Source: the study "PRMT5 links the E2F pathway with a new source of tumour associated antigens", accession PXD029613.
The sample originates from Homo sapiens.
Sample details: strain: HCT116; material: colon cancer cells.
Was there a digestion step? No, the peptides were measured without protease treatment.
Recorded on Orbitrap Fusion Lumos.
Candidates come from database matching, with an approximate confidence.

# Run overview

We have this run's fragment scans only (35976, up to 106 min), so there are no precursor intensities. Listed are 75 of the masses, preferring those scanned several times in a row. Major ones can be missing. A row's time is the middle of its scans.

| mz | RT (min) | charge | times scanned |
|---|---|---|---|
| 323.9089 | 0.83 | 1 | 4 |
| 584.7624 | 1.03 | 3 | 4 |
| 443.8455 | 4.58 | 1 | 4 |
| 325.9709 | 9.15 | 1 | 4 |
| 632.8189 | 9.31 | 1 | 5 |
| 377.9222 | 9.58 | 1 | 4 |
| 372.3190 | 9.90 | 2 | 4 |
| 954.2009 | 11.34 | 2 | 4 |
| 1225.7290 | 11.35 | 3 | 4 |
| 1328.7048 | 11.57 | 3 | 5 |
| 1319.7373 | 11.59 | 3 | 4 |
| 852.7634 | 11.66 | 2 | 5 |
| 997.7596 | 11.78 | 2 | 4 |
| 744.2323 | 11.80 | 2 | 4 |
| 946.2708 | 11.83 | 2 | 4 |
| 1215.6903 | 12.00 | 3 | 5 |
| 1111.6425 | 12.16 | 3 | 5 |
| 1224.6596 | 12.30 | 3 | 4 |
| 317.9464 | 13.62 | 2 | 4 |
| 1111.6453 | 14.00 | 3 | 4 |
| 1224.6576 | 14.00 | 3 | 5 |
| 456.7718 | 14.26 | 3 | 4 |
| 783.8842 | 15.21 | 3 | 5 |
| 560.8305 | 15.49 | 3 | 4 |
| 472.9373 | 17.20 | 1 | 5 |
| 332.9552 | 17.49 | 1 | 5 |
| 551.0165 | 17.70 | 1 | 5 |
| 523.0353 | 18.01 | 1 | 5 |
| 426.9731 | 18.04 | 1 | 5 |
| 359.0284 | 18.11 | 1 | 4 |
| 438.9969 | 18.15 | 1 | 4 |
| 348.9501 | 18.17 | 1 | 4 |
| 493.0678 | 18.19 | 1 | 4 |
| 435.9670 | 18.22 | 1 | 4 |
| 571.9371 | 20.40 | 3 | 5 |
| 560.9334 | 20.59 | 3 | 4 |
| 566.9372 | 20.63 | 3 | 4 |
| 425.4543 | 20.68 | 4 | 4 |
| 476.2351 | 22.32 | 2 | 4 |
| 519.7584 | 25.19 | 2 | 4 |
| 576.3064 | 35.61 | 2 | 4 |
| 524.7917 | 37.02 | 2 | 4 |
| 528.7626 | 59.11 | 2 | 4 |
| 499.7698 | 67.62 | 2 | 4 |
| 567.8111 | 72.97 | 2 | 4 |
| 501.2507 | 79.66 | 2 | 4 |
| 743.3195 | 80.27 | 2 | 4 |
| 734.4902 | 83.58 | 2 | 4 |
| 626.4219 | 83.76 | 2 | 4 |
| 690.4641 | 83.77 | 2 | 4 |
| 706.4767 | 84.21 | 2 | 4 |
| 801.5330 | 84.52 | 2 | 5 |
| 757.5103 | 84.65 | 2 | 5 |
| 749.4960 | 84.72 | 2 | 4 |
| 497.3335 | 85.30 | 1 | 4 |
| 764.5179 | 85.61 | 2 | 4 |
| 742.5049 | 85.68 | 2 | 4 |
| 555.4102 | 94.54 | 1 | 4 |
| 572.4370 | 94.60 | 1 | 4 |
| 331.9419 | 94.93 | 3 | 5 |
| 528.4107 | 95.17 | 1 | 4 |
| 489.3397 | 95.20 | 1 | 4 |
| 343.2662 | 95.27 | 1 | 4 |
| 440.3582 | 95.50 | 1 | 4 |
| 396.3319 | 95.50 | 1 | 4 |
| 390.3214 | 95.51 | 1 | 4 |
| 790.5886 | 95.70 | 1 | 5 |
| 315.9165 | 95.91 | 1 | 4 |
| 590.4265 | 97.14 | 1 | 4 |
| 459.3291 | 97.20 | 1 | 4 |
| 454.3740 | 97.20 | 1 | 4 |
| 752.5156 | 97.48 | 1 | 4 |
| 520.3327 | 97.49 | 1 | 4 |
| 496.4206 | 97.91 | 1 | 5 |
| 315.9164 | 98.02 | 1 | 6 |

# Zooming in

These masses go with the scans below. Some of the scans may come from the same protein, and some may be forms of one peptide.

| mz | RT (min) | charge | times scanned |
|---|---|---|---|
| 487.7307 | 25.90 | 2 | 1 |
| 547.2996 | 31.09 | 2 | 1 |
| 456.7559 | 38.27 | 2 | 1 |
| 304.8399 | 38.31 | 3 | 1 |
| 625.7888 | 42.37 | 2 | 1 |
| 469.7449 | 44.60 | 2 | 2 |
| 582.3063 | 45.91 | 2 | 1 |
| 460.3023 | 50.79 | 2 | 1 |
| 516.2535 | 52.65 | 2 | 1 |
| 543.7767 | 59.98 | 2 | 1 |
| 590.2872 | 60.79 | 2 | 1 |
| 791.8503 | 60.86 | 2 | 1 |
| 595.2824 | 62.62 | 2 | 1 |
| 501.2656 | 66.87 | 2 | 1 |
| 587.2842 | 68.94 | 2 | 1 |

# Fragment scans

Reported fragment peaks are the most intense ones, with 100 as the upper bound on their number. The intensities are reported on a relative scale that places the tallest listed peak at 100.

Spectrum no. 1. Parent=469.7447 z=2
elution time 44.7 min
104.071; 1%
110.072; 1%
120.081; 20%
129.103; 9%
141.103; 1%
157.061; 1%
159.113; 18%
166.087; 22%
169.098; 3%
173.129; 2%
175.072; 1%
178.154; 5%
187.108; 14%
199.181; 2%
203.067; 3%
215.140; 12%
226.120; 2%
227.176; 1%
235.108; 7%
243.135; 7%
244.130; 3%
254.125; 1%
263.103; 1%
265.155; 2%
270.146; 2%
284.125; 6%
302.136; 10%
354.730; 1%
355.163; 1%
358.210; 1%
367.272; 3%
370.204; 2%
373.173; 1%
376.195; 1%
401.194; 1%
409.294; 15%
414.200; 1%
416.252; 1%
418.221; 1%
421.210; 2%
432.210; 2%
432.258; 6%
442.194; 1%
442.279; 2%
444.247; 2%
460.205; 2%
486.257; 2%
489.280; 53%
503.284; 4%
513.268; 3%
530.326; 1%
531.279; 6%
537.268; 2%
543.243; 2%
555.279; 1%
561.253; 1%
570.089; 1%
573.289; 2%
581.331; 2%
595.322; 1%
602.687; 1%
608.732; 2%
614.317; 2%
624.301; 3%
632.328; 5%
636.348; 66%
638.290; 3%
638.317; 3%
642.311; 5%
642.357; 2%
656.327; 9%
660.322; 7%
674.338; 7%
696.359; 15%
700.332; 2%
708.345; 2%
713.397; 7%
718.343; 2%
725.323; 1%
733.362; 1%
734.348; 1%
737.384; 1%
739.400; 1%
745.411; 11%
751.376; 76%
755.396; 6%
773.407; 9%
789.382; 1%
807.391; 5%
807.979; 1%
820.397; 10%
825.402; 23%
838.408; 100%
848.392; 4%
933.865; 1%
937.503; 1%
Peak labels: y1 (166.087), y2 (265.155), y5 (581.331), y6 (696.359), y7 (825.402), b2 (243.135), b4 (486.257), b5 (573.289), b6 (674.338), b7 (773.407), y7-H2O (807.391), b5-H2O (555.279), b6-H2O (656.327), b7-H2O (755.396), a2 (215.140), a7 (745.411), int EDK-H2O (355.163), int EDK (373.173), int KSTV (416.252), int DKST (432.210), int EDKS (460.205), F immonium (120.081)
Rank 1: IEDKSTVF
How sure: 99%
From: Lanosterol synthase (LSS, P48449)

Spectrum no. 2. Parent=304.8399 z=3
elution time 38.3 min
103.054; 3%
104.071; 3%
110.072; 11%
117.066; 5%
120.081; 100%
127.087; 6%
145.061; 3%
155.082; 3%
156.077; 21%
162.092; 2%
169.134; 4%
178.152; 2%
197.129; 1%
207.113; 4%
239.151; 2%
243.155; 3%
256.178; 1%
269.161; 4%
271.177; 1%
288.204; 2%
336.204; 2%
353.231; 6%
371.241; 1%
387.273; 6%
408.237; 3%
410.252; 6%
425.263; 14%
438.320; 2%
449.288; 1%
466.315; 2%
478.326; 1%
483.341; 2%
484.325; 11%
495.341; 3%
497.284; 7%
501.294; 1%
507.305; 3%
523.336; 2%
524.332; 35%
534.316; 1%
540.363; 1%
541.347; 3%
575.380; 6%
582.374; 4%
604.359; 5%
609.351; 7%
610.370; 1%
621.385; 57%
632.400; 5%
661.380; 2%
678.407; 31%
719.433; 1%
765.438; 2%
Peak labels: y1 (156.077), y2 (269.161), y3 (425.263), y4 (524.332), y5 (621.385), y6 (678.407), y7 (765.438), y3-NH3 (408.237), y4-NH3 (507.305), y5-NH3 (604.359), y6-NH3 (661.380), a2 (207.113), int SG-CO (117.066), int GP-CO (127.087), int SG (145.061), int GP (155.082), int PV-CO (169.134), int PV (197.129), int VR (256.178), int PVR (353.231), int GPVR (410.252), int PVRL (466.315), H immonium (110.072), F immonium (120.081)
Rank 1: FSGPVRLH
How sure: 99%
From: Oxysterol-binding protein-related protein 3 (OSBPL3, Q9H4L5)

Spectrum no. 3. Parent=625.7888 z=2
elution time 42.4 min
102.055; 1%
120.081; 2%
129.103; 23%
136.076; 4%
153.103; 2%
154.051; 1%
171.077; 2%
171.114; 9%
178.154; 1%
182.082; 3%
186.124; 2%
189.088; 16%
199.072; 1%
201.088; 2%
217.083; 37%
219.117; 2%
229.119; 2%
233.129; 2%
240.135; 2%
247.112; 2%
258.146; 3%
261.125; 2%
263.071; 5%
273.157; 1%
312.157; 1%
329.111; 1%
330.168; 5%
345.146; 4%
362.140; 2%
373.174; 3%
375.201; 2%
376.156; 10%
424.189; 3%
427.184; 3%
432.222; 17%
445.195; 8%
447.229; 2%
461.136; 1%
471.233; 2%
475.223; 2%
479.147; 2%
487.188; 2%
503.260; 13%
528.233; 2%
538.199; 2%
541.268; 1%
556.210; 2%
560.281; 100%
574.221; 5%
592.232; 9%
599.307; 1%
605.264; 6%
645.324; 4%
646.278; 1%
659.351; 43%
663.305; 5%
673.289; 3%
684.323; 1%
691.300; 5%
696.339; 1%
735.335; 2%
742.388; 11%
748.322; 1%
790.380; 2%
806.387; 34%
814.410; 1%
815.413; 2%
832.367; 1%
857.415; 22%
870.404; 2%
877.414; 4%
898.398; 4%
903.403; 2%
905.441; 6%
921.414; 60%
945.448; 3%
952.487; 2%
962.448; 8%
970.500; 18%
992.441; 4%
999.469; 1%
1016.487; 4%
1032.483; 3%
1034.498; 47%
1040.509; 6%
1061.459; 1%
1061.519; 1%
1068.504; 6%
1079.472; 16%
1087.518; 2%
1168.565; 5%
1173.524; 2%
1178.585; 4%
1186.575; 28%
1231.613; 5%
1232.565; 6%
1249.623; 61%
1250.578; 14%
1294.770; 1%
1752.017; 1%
Peak labels: y3 (375.201), y4 (432.222), y5 (503.260), y6 (560.281), y7 (659.351), y8 (806.387), y9 (921.414), y10 (1034.498), b2 (217.083), b3 (330.168), b4 (445.195), b5 (592.232), b6 (691.300), b7 (748.322), b10 (1032.483), y2-H2O (201.088), y8-CH4SO (742.388), y9-CH4SO (857.415), y9-H2O (903.403), y10-CH4SO (970.500), y10-H2O (1016.487), b2-H2O (199.072), b3-H2O (312.157), b4-H2O (427.184), b5-CH4SO (528.233), b5-H2O (574.221), b6-H2O (673.289), b7-CH4SO (684.323), a2 (189.088), a6 (663.305), parent (1250.578), int M(ox)V-CO (219.117), int LD (229.119), int M(ox)V (247.112), int DM(ox) (263.071), int DM(ox)V (362.140), int LDM(ox) (376.156), int LDM(ox)V (475.223), E immonium (102.055)
Rank 1: SELDM(ox)VGAGREA
How sure: 99%
From: Negative elongation factor A (NELFA, Q9H3P2)

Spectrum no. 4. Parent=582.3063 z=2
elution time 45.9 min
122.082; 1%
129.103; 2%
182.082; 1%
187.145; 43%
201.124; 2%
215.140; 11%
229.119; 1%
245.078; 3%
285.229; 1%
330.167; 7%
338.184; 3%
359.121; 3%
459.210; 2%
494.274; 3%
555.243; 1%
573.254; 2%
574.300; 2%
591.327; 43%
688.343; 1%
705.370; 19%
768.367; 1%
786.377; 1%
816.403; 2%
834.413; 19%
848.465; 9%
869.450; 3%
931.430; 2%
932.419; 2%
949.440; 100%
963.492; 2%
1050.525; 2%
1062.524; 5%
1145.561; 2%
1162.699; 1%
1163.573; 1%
Peak labels: y1 (182.082), y7 (848.465), y8 (963.492), y9 (1050.525), b2 (201.124), b8 (869.450)
Rank 1: LSDPQTRAIY
How sure: 90%
From: DnaJ homolog subfamily C member 11 (DNAJC11, Q9NVH1)

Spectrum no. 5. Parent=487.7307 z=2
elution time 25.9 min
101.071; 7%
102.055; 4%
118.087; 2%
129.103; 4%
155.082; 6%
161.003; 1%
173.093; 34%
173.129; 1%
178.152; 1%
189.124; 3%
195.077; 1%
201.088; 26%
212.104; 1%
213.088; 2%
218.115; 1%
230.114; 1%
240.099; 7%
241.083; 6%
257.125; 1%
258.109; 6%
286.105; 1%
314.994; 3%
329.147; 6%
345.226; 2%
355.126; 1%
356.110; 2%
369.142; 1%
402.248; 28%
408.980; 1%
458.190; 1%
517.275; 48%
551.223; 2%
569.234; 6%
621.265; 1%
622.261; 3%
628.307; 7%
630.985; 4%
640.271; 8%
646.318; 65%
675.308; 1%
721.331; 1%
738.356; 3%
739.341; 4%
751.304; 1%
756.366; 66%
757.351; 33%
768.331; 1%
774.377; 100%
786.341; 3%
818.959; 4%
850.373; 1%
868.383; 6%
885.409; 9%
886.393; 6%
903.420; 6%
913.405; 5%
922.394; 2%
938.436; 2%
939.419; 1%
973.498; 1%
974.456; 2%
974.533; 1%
Peak labels: y2 (173.093), y5 (517.275), y6 (646.318), y8 (774.377), b2 (201.088), b3 (258.109), b4 (329.147), b5 (458.190), y2-H2O (155.082), y6-H2O (628.307), y8-H2O (756.366), y8-NH3 (757.351), b3-H2O (240.099), a1 (102.055), a3 (230.114), parent (974.456)
Rank 1: EAGAETRSPG
How sure: 90%
Competing matches: EAQEDVRQ [5%]
More than one peptide fits the precursor and some of the fragments.

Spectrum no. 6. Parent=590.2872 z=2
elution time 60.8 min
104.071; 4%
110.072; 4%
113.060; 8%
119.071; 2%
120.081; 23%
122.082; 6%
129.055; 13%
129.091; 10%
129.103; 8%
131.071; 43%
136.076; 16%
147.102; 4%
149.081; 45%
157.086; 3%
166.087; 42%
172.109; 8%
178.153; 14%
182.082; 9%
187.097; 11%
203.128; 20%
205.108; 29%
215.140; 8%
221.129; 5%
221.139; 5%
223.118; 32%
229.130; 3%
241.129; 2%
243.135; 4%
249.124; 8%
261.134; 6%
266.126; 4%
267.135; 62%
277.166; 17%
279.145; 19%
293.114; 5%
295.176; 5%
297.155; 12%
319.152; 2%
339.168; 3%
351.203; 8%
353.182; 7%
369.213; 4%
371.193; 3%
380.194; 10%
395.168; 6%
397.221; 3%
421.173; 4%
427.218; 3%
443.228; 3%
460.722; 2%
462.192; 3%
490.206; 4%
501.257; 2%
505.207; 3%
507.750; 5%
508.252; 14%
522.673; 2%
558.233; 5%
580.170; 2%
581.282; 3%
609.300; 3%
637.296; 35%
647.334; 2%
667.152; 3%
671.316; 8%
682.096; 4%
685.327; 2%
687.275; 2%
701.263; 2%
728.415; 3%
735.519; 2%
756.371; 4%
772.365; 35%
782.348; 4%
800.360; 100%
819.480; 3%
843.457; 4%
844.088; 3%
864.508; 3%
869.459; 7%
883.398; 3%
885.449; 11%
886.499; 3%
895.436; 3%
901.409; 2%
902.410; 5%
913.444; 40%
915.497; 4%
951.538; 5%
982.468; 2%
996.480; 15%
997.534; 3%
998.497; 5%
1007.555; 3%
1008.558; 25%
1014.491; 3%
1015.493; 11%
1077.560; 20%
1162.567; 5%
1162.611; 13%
Peak labels: y1 (166.087), y2 (267.135), b2 (243.135), b3 (380.194), b4 (508.252), b5 (637.296), b5++ (319.152), b6 (800.360), b7 (913.444), b8 (1014.491), b8++ (507.750), y2-H2O (249.124), b6-H2O (782.348), b7-H2O (895.436), b8-H2O (996.480), a2 (215.140), a5 (609.300), a6 (772.365), a7 (885.449), parent-H2O++ (581.282), int EHQ (395.168), int QEY (421.173), int HQEY (558.233), H immonium (110.072), F immonium (120.081), Y immonium (136.076)
Rank 1: LEHQEYITF
How sure: 99%
From: Complement component 1 Q subcomponent-binding protein, mitochondrial (C1QBP, Q07021)

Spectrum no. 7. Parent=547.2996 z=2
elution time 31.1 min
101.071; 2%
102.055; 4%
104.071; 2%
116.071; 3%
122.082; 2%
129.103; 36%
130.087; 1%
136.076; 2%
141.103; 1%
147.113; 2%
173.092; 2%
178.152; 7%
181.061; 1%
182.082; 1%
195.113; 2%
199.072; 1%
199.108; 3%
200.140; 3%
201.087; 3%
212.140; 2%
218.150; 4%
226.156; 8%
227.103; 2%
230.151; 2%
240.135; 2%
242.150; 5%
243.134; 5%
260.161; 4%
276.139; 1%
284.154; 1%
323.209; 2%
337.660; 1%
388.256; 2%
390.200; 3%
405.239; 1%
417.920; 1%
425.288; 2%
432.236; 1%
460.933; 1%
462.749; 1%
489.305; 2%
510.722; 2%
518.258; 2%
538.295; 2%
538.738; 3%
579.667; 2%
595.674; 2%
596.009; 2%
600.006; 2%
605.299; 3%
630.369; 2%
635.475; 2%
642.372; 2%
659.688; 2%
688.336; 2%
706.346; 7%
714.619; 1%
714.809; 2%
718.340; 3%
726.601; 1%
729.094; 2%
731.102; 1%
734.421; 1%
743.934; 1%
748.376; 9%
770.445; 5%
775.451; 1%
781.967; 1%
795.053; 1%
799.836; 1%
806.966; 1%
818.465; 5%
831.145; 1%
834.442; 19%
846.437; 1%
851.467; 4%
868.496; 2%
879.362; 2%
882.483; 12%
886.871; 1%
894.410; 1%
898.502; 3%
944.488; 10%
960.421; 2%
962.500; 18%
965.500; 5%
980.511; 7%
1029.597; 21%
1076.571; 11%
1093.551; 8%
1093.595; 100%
Peak labels: y2 (260.161), y3 (388.256), y4 (489.305), y7 (818.465), y8 (965.500), b2 (276.139), b5 (605.299), b6 (706.346), b7 (834.442), b8 (962.500), y2-H2O (242.150), y2-NH3 (243.134), b2-CH4SO (212.140), b6-H2O (688.336), b7-CH4SO (770.445), b8-CH4SO (898.502), b8-H2O (944.488), parent-H2O++ (538.295), parent (1093.595), Q immonium (101.071), E immonium (102.055)
Rank 1: KM(ox)SEITKQL
How sure: 99%
From: Unconventional myosin-Vc (MYO5C, Q9NQX4)

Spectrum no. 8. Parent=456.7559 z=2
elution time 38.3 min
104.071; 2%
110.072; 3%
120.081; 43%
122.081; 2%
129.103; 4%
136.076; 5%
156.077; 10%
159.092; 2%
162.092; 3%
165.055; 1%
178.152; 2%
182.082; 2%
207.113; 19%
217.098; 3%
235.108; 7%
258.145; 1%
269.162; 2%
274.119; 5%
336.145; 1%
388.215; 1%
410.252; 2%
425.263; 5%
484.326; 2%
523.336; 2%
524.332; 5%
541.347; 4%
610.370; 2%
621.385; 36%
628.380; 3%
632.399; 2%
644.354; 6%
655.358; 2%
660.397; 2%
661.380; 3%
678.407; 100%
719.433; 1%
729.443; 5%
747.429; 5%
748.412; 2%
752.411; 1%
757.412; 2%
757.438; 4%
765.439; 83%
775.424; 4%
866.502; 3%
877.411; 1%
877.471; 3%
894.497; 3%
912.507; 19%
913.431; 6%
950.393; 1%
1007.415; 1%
The same neutral mass as scan 2, in a different charge state and at about the same time. The peaks in common include that scan's y1, y2, y3, y4, y5, y6 and y7.
Peak labels: y1 (156.077), y2 (269.162), y3 (425.263), y4 (524.332), y5 (621.385), y6 (678.407), y7 (765.439), b2 (235.108), b6 (644.354), b7 (757.438), y6-NH3 (661.380), y7-H2O (747.429), y7-NH3 (748.412), b2-H2O (217.098), b3-H2O (274.119), a2 (207.113), a7 (729.443), parent (912.507), int GPVR (410.252), H immonium (110.072), F immonium (120.081)
Rank 1: FSGPVRLH
How sure: 99%
From: Oxysterol-binding protein-related protein 3 (OSBPL3, Q9H4L5)

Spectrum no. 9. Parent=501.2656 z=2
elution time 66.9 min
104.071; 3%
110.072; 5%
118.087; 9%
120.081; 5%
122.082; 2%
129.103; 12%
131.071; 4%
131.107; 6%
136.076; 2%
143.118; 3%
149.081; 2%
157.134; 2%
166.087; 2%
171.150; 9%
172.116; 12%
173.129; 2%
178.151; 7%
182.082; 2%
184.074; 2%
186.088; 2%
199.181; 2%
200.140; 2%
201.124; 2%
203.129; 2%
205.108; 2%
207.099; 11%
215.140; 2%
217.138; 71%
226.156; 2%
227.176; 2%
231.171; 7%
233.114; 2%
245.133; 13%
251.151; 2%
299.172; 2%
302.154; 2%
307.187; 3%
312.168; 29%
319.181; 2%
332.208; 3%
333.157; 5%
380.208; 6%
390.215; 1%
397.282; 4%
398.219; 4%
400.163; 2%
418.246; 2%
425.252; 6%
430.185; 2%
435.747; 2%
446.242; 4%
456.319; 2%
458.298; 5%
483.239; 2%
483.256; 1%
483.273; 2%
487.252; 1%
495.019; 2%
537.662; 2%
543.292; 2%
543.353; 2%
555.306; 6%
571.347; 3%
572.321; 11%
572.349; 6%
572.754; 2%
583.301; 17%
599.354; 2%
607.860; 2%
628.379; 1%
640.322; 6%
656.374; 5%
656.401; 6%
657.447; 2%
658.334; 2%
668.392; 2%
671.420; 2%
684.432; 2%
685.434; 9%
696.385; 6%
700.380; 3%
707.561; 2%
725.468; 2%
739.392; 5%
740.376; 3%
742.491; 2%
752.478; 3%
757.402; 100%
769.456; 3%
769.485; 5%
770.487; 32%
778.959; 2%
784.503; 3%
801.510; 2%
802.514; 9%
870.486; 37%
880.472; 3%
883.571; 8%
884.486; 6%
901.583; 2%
Peak labels: y1 (118.087), y3 (312.168), y4 (425.252), y5 (572.321), y6 (700.380), y7 (757.402), y8 (870.486), y8++ (435.747), b2 (245.133), b3 (302.154), y7-NH3 (740.376), a2 (217.138), int GQ (186.088), int LH (251.151), int LGQ (299.172), int GQF (333.157), int FLH (398.219), int LGQF (446.242), H immonium (110.072), F immonium (120.081)
Rank 1: MLGQFLHGV
How sure: 99%
From: Solute carrier organic anion transporter family member 4A1 (SLCO4A1, Q96BD0)

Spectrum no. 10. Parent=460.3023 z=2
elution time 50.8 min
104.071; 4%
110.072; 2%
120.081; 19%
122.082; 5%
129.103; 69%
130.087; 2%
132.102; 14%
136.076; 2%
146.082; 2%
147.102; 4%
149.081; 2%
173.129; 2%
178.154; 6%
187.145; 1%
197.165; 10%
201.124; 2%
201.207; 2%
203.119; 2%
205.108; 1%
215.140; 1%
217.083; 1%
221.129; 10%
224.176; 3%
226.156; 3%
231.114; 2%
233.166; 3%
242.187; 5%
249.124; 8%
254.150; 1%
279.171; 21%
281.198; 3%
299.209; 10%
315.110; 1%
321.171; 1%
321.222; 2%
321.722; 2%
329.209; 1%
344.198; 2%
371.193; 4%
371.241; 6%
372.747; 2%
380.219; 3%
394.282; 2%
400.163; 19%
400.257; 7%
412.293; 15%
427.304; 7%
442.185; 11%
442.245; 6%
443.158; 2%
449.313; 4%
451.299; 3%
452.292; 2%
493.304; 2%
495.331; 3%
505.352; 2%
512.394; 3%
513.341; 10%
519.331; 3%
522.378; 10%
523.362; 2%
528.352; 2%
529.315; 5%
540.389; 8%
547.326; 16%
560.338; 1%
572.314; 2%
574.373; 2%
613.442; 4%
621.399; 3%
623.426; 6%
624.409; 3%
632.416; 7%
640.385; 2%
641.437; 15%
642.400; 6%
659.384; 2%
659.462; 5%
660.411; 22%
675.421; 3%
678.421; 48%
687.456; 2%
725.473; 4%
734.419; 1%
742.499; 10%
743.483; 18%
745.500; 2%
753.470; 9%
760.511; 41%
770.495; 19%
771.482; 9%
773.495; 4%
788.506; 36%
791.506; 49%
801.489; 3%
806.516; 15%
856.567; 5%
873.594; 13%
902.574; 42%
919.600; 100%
Peak labels: y1 (132.102), y2 (279.171), y3 (380.219), y4 (493.304), y5 (621.399), y6 (678.421), y7 (791.506), b2 (242.187), b3 (299.209), b4 (427.304), b5 (540.389), b6 (641.437), b6++ (321.222), b7 (788.506), y6-H2O (660.411), y7-H2O (773.495), b2-H2O (224.176), b3-H2O (281.198), b5-H2O (522.378), b5-NH3 (523.362), b6-H2O (623.426), b6-NH3 (624.409), b7-H2O (770.495), b7-NH3 (771.482), a5 (512.394), a6 (613.442), a7 (760.511), parent-H2O++ (451.299), parent (919.600), int GKIT (400.257), int LGKI (412.293), F immonium (120.081)
Rank 1: KLGKITFI
How sure: 99%
From: Ubiquitin recognition factor in ER-associated degradation protein 1 (UFD1, Q92890)

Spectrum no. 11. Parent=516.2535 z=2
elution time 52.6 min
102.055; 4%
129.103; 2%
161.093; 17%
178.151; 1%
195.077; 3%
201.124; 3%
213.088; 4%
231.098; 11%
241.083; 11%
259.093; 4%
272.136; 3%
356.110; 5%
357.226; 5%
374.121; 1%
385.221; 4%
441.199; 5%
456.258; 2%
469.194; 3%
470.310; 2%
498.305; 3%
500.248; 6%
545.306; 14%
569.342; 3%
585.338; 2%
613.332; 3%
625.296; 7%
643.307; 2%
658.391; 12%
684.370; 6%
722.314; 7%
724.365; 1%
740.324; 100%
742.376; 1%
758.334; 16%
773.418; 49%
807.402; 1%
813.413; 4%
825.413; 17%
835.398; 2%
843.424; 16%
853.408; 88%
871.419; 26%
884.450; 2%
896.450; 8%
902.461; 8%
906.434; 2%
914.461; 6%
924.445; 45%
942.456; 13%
Peak labels: y2 (161.093), y5 (545.306), y6 (658.391), y7 (773.418), y8 (902.461), b2 (259.093), b3 (374.121), b5 (643.307), b6 (758.334), b7 (871.419), b8 (942.456), y8-H2O (884.450), b2-H2O (241.083), b3-H2O (356.110), b4-H2O (469.194), b5-H2O (625.296), b6-H2O (740.324), b7-H2O (853.408), b8-H2O (924.445), a1 (102.055), a2 (231.098), a7 (843.424), a8 (914.461), int RD (272.136), int DIR (385.221), int RDLA (456.258), int IRDL (498.305), int DIRD (500.248)
Rank 1: EEDIRDLAA
How sure: 99%
From: Deoxynucleotidyltransferase terminal-interacting protein 1 (DNTTIP1, Q9H147)

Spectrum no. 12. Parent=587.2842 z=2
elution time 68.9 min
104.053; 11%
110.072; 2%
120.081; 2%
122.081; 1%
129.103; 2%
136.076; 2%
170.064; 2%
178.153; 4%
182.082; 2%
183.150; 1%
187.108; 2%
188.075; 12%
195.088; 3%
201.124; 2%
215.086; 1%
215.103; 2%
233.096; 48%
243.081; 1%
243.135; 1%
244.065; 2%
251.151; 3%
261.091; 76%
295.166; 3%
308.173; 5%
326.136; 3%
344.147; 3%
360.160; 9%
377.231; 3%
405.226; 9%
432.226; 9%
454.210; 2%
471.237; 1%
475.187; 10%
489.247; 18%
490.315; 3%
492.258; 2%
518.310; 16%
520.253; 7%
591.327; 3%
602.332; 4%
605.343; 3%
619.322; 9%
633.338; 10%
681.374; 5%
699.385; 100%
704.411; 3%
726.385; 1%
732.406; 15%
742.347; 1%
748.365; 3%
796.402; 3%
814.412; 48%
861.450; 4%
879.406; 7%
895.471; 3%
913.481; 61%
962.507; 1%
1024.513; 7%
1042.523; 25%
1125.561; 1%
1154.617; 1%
Peak labels: y1 (182.082), y2 (295.166), y3 (432.226), y4 (489.247), y5 (602.332), y6 (699.385), y7 (814.412), y8 (913.481), y9 (1042.523), b2 (261.091), b3 (360.160), b4 (475.187), b7 (742.347), b8 (879.406), y4-H2O (471.237), y7-H2O (796.402), y8-H2O (895.471), y9-H2O (1024.513), b2-H2O (243.081), a2 (233.096), int VD-CO (187.108), int GH (195.088), int VD (215.103), int HL (251.151), int IGH (308.173), int EVD-H2O (326.136), int EVD (344.147), int PIGH (405.226), int PIGHL (518.310), M immonium (104.053), H immonium (110.072), Y immonium (136.076)
Rank 1: MEVDPIGHLY
How sure: 99%
From: Melanoma-associated antigen 3 (MAGEA3, P43357)

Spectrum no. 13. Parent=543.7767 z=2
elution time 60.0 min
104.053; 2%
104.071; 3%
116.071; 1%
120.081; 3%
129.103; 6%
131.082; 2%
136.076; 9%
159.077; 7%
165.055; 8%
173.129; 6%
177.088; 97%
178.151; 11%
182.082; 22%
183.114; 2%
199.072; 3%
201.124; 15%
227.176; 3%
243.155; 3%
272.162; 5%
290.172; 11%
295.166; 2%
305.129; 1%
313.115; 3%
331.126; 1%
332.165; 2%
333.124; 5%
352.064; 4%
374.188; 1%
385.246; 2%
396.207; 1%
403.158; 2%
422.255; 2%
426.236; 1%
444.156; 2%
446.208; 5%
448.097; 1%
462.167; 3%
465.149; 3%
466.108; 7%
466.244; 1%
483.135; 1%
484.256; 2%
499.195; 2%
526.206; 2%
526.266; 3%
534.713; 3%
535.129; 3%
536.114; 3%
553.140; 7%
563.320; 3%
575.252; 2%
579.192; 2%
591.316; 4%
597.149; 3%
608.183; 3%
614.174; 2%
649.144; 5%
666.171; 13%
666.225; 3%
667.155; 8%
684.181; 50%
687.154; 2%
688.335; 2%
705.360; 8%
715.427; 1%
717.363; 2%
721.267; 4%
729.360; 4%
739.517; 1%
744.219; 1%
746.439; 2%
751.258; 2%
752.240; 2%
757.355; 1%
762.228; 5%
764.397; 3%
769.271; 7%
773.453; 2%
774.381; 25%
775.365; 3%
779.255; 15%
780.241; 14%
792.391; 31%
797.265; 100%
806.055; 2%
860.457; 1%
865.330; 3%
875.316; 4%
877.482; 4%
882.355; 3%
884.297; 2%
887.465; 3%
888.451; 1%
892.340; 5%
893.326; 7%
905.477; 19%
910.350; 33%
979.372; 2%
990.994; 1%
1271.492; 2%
Peak labels: y1 (182.082), y2 (295.166), b5 (591.316), b6 (705.360), b7 (792.391), b8 (905.477), b4-H2O (426.236), b6-NH3 (688.335), b7-H2O (774.381), b7-NH3 (775.365), b8-H2O (887.465), b8-NH3 (888.451), a5 (563.320), a7 (764.397), a8 (877.482), F immonium (120.081), Y immonium (136.076)
Rank 1: KIDSFNSLY
How sure: 98%
From: Exocyst complex component 1 (EXOC1, Q9NV70)

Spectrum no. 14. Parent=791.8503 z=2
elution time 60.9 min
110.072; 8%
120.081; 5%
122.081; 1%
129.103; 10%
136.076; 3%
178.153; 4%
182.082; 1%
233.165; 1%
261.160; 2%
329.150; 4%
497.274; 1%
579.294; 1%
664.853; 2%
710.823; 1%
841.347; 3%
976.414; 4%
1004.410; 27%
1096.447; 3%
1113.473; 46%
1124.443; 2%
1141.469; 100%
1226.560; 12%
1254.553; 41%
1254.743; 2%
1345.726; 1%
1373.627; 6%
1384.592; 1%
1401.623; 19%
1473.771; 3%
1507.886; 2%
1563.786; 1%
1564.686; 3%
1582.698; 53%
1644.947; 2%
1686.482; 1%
Peak labels: y1 (182.082), y2 (329.150), y4 (579.294), b7 (841.347), b8 (1004.410), b9 (1141.469), b10 (1254.553), b11 (1401.623), b9-NH3 (1124.443), b11-NH3 (1384.592), a8 (976.414), a9 (1113.473), a10 (1226.560), a11 (1373.627), parent (1582.698), int IF-CO (233.165), int IF (261.160), H immonium (110.072), F immonium (120.081), Y immonium (136.076)
Rank 1: (pyro)-QSENERNYHIFY
How sure: 90%
From: Unconventional myosin-Vc (MYO5C, Q9NQX4)

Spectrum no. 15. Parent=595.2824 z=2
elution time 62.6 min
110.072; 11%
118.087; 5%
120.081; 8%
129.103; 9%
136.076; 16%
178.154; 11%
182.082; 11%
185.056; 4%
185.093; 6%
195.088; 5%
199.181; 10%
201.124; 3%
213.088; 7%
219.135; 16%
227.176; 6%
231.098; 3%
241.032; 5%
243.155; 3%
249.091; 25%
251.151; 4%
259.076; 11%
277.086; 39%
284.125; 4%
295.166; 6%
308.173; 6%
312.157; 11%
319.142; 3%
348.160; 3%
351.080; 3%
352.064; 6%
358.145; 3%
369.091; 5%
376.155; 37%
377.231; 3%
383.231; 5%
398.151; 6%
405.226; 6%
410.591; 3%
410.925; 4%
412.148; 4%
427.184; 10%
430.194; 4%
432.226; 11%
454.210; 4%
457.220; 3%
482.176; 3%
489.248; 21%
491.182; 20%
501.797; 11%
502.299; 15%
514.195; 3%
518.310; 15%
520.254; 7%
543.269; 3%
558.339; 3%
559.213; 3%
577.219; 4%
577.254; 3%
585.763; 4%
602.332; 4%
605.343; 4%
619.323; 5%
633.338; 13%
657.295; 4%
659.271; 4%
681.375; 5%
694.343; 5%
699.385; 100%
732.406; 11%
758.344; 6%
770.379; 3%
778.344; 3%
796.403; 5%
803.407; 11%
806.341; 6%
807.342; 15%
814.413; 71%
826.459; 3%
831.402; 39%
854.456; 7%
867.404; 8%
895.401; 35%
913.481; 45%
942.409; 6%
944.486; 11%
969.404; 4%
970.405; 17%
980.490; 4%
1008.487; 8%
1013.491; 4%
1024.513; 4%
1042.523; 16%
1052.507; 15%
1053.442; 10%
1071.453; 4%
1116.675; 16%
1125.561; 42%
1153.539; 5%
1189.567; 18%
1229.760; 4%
Compared with scan 12, the neutral mass is about 16.00 Da heavier. The peaks in common include scan 12's y2, y3, y4, y5, y6, y7, y8 and y9. Shifted by that mass: scan 12's b2 to 277.086, b3 to 376.155, b4 to 491.182, b7 to 758.344, b8 to 895.401.
Peak labels: y1 (182.082), y2 (295.166), y3 (432.226), y4 (489.248), y5 (602.332), y6 (699.385), y7 (814.413), y8 (913.481), y9 (1042.523), b2 (277.086), b3 (376.155), b4 (491.182), b7 (758.344), b8 (895.401), b9 (1008.487), y7-H2O (796.403), y9-H2O (1024.513), b2-CH4SO (213.088), b2-H2O (259.076), b3-CH4SO (312.157), b3-H2O (358.145), b4-CH4SO (427.184), b7-CH4SO (694.343), b8-CH4SO (831.402), b9-CH4SO (944.486), a2 (249.091), a3 (348.160), a8 (867.404), a9 (980.490), parent (1189.567), int GH (195.088), int HL (251.151), int IGH (308.173), int PIGH (405.226), int PIGHL (518.310), H immonium (110.072), Y immonium (136.076)
Rank 1: M(ox)EVDPIGHLY
How sure: 99%
From: Melanoma-associated antigen 3 (MAGEA3, P43357)

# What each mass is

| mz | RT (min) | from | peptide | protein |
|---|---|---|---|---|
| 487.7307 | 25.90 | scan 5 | EAGAETRSPG | - |
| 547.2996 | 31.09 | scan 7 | KM(ox)SEITKQL | MYO5C |
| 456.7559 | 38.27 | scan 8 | FSGPVRLH | OSBPL3 |
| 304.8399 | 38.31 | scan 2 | FSGPVRLH | OSBPL3 |
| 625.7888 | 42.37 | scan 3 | SELDM(ox)VGAGREA | NELFA |
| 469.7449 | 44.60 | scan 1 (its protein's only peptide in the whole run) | IEDKSTVF | LSS (rests on one peptide) |
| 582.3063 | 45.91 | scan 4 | LSDPQTRAIY | DNAJC11 |
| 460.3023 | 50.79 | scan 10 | KLGKITFI | UFD1 |
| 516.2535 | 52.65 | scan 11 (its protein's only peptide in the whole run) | EEDIRDLAA | DNTTIP1 (rests on one peptide) |
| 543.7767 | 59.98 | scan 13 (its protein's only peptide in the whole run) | KIDSFNSLY | EXOC1 (rests on one peptide) |
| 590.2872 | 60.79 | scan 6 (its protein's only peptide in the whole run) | LEHQEYITF | C1QBP (rests on one peptide) |
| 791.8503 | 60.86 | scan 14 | (pyro)-QSENERNYHIFY | MYO5C |
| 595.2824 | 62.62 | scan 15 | M(ox)EVDPIGHLY | MAGEA3 |
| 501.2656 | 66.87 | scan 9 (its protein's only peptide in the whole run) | MLGQFLHGV | SLCO4A1 (rests on one peptide) |
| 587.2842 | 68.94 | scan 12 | MEVDPIGHLY | MAGEA3 |

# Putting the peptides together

- Scans 7 and 14: 2 peptides of Unconventional myosin-Vc (MYO5C, Q9NQX4). These scans cover residues 250-261 and 1102-1110 of its 1742 residues.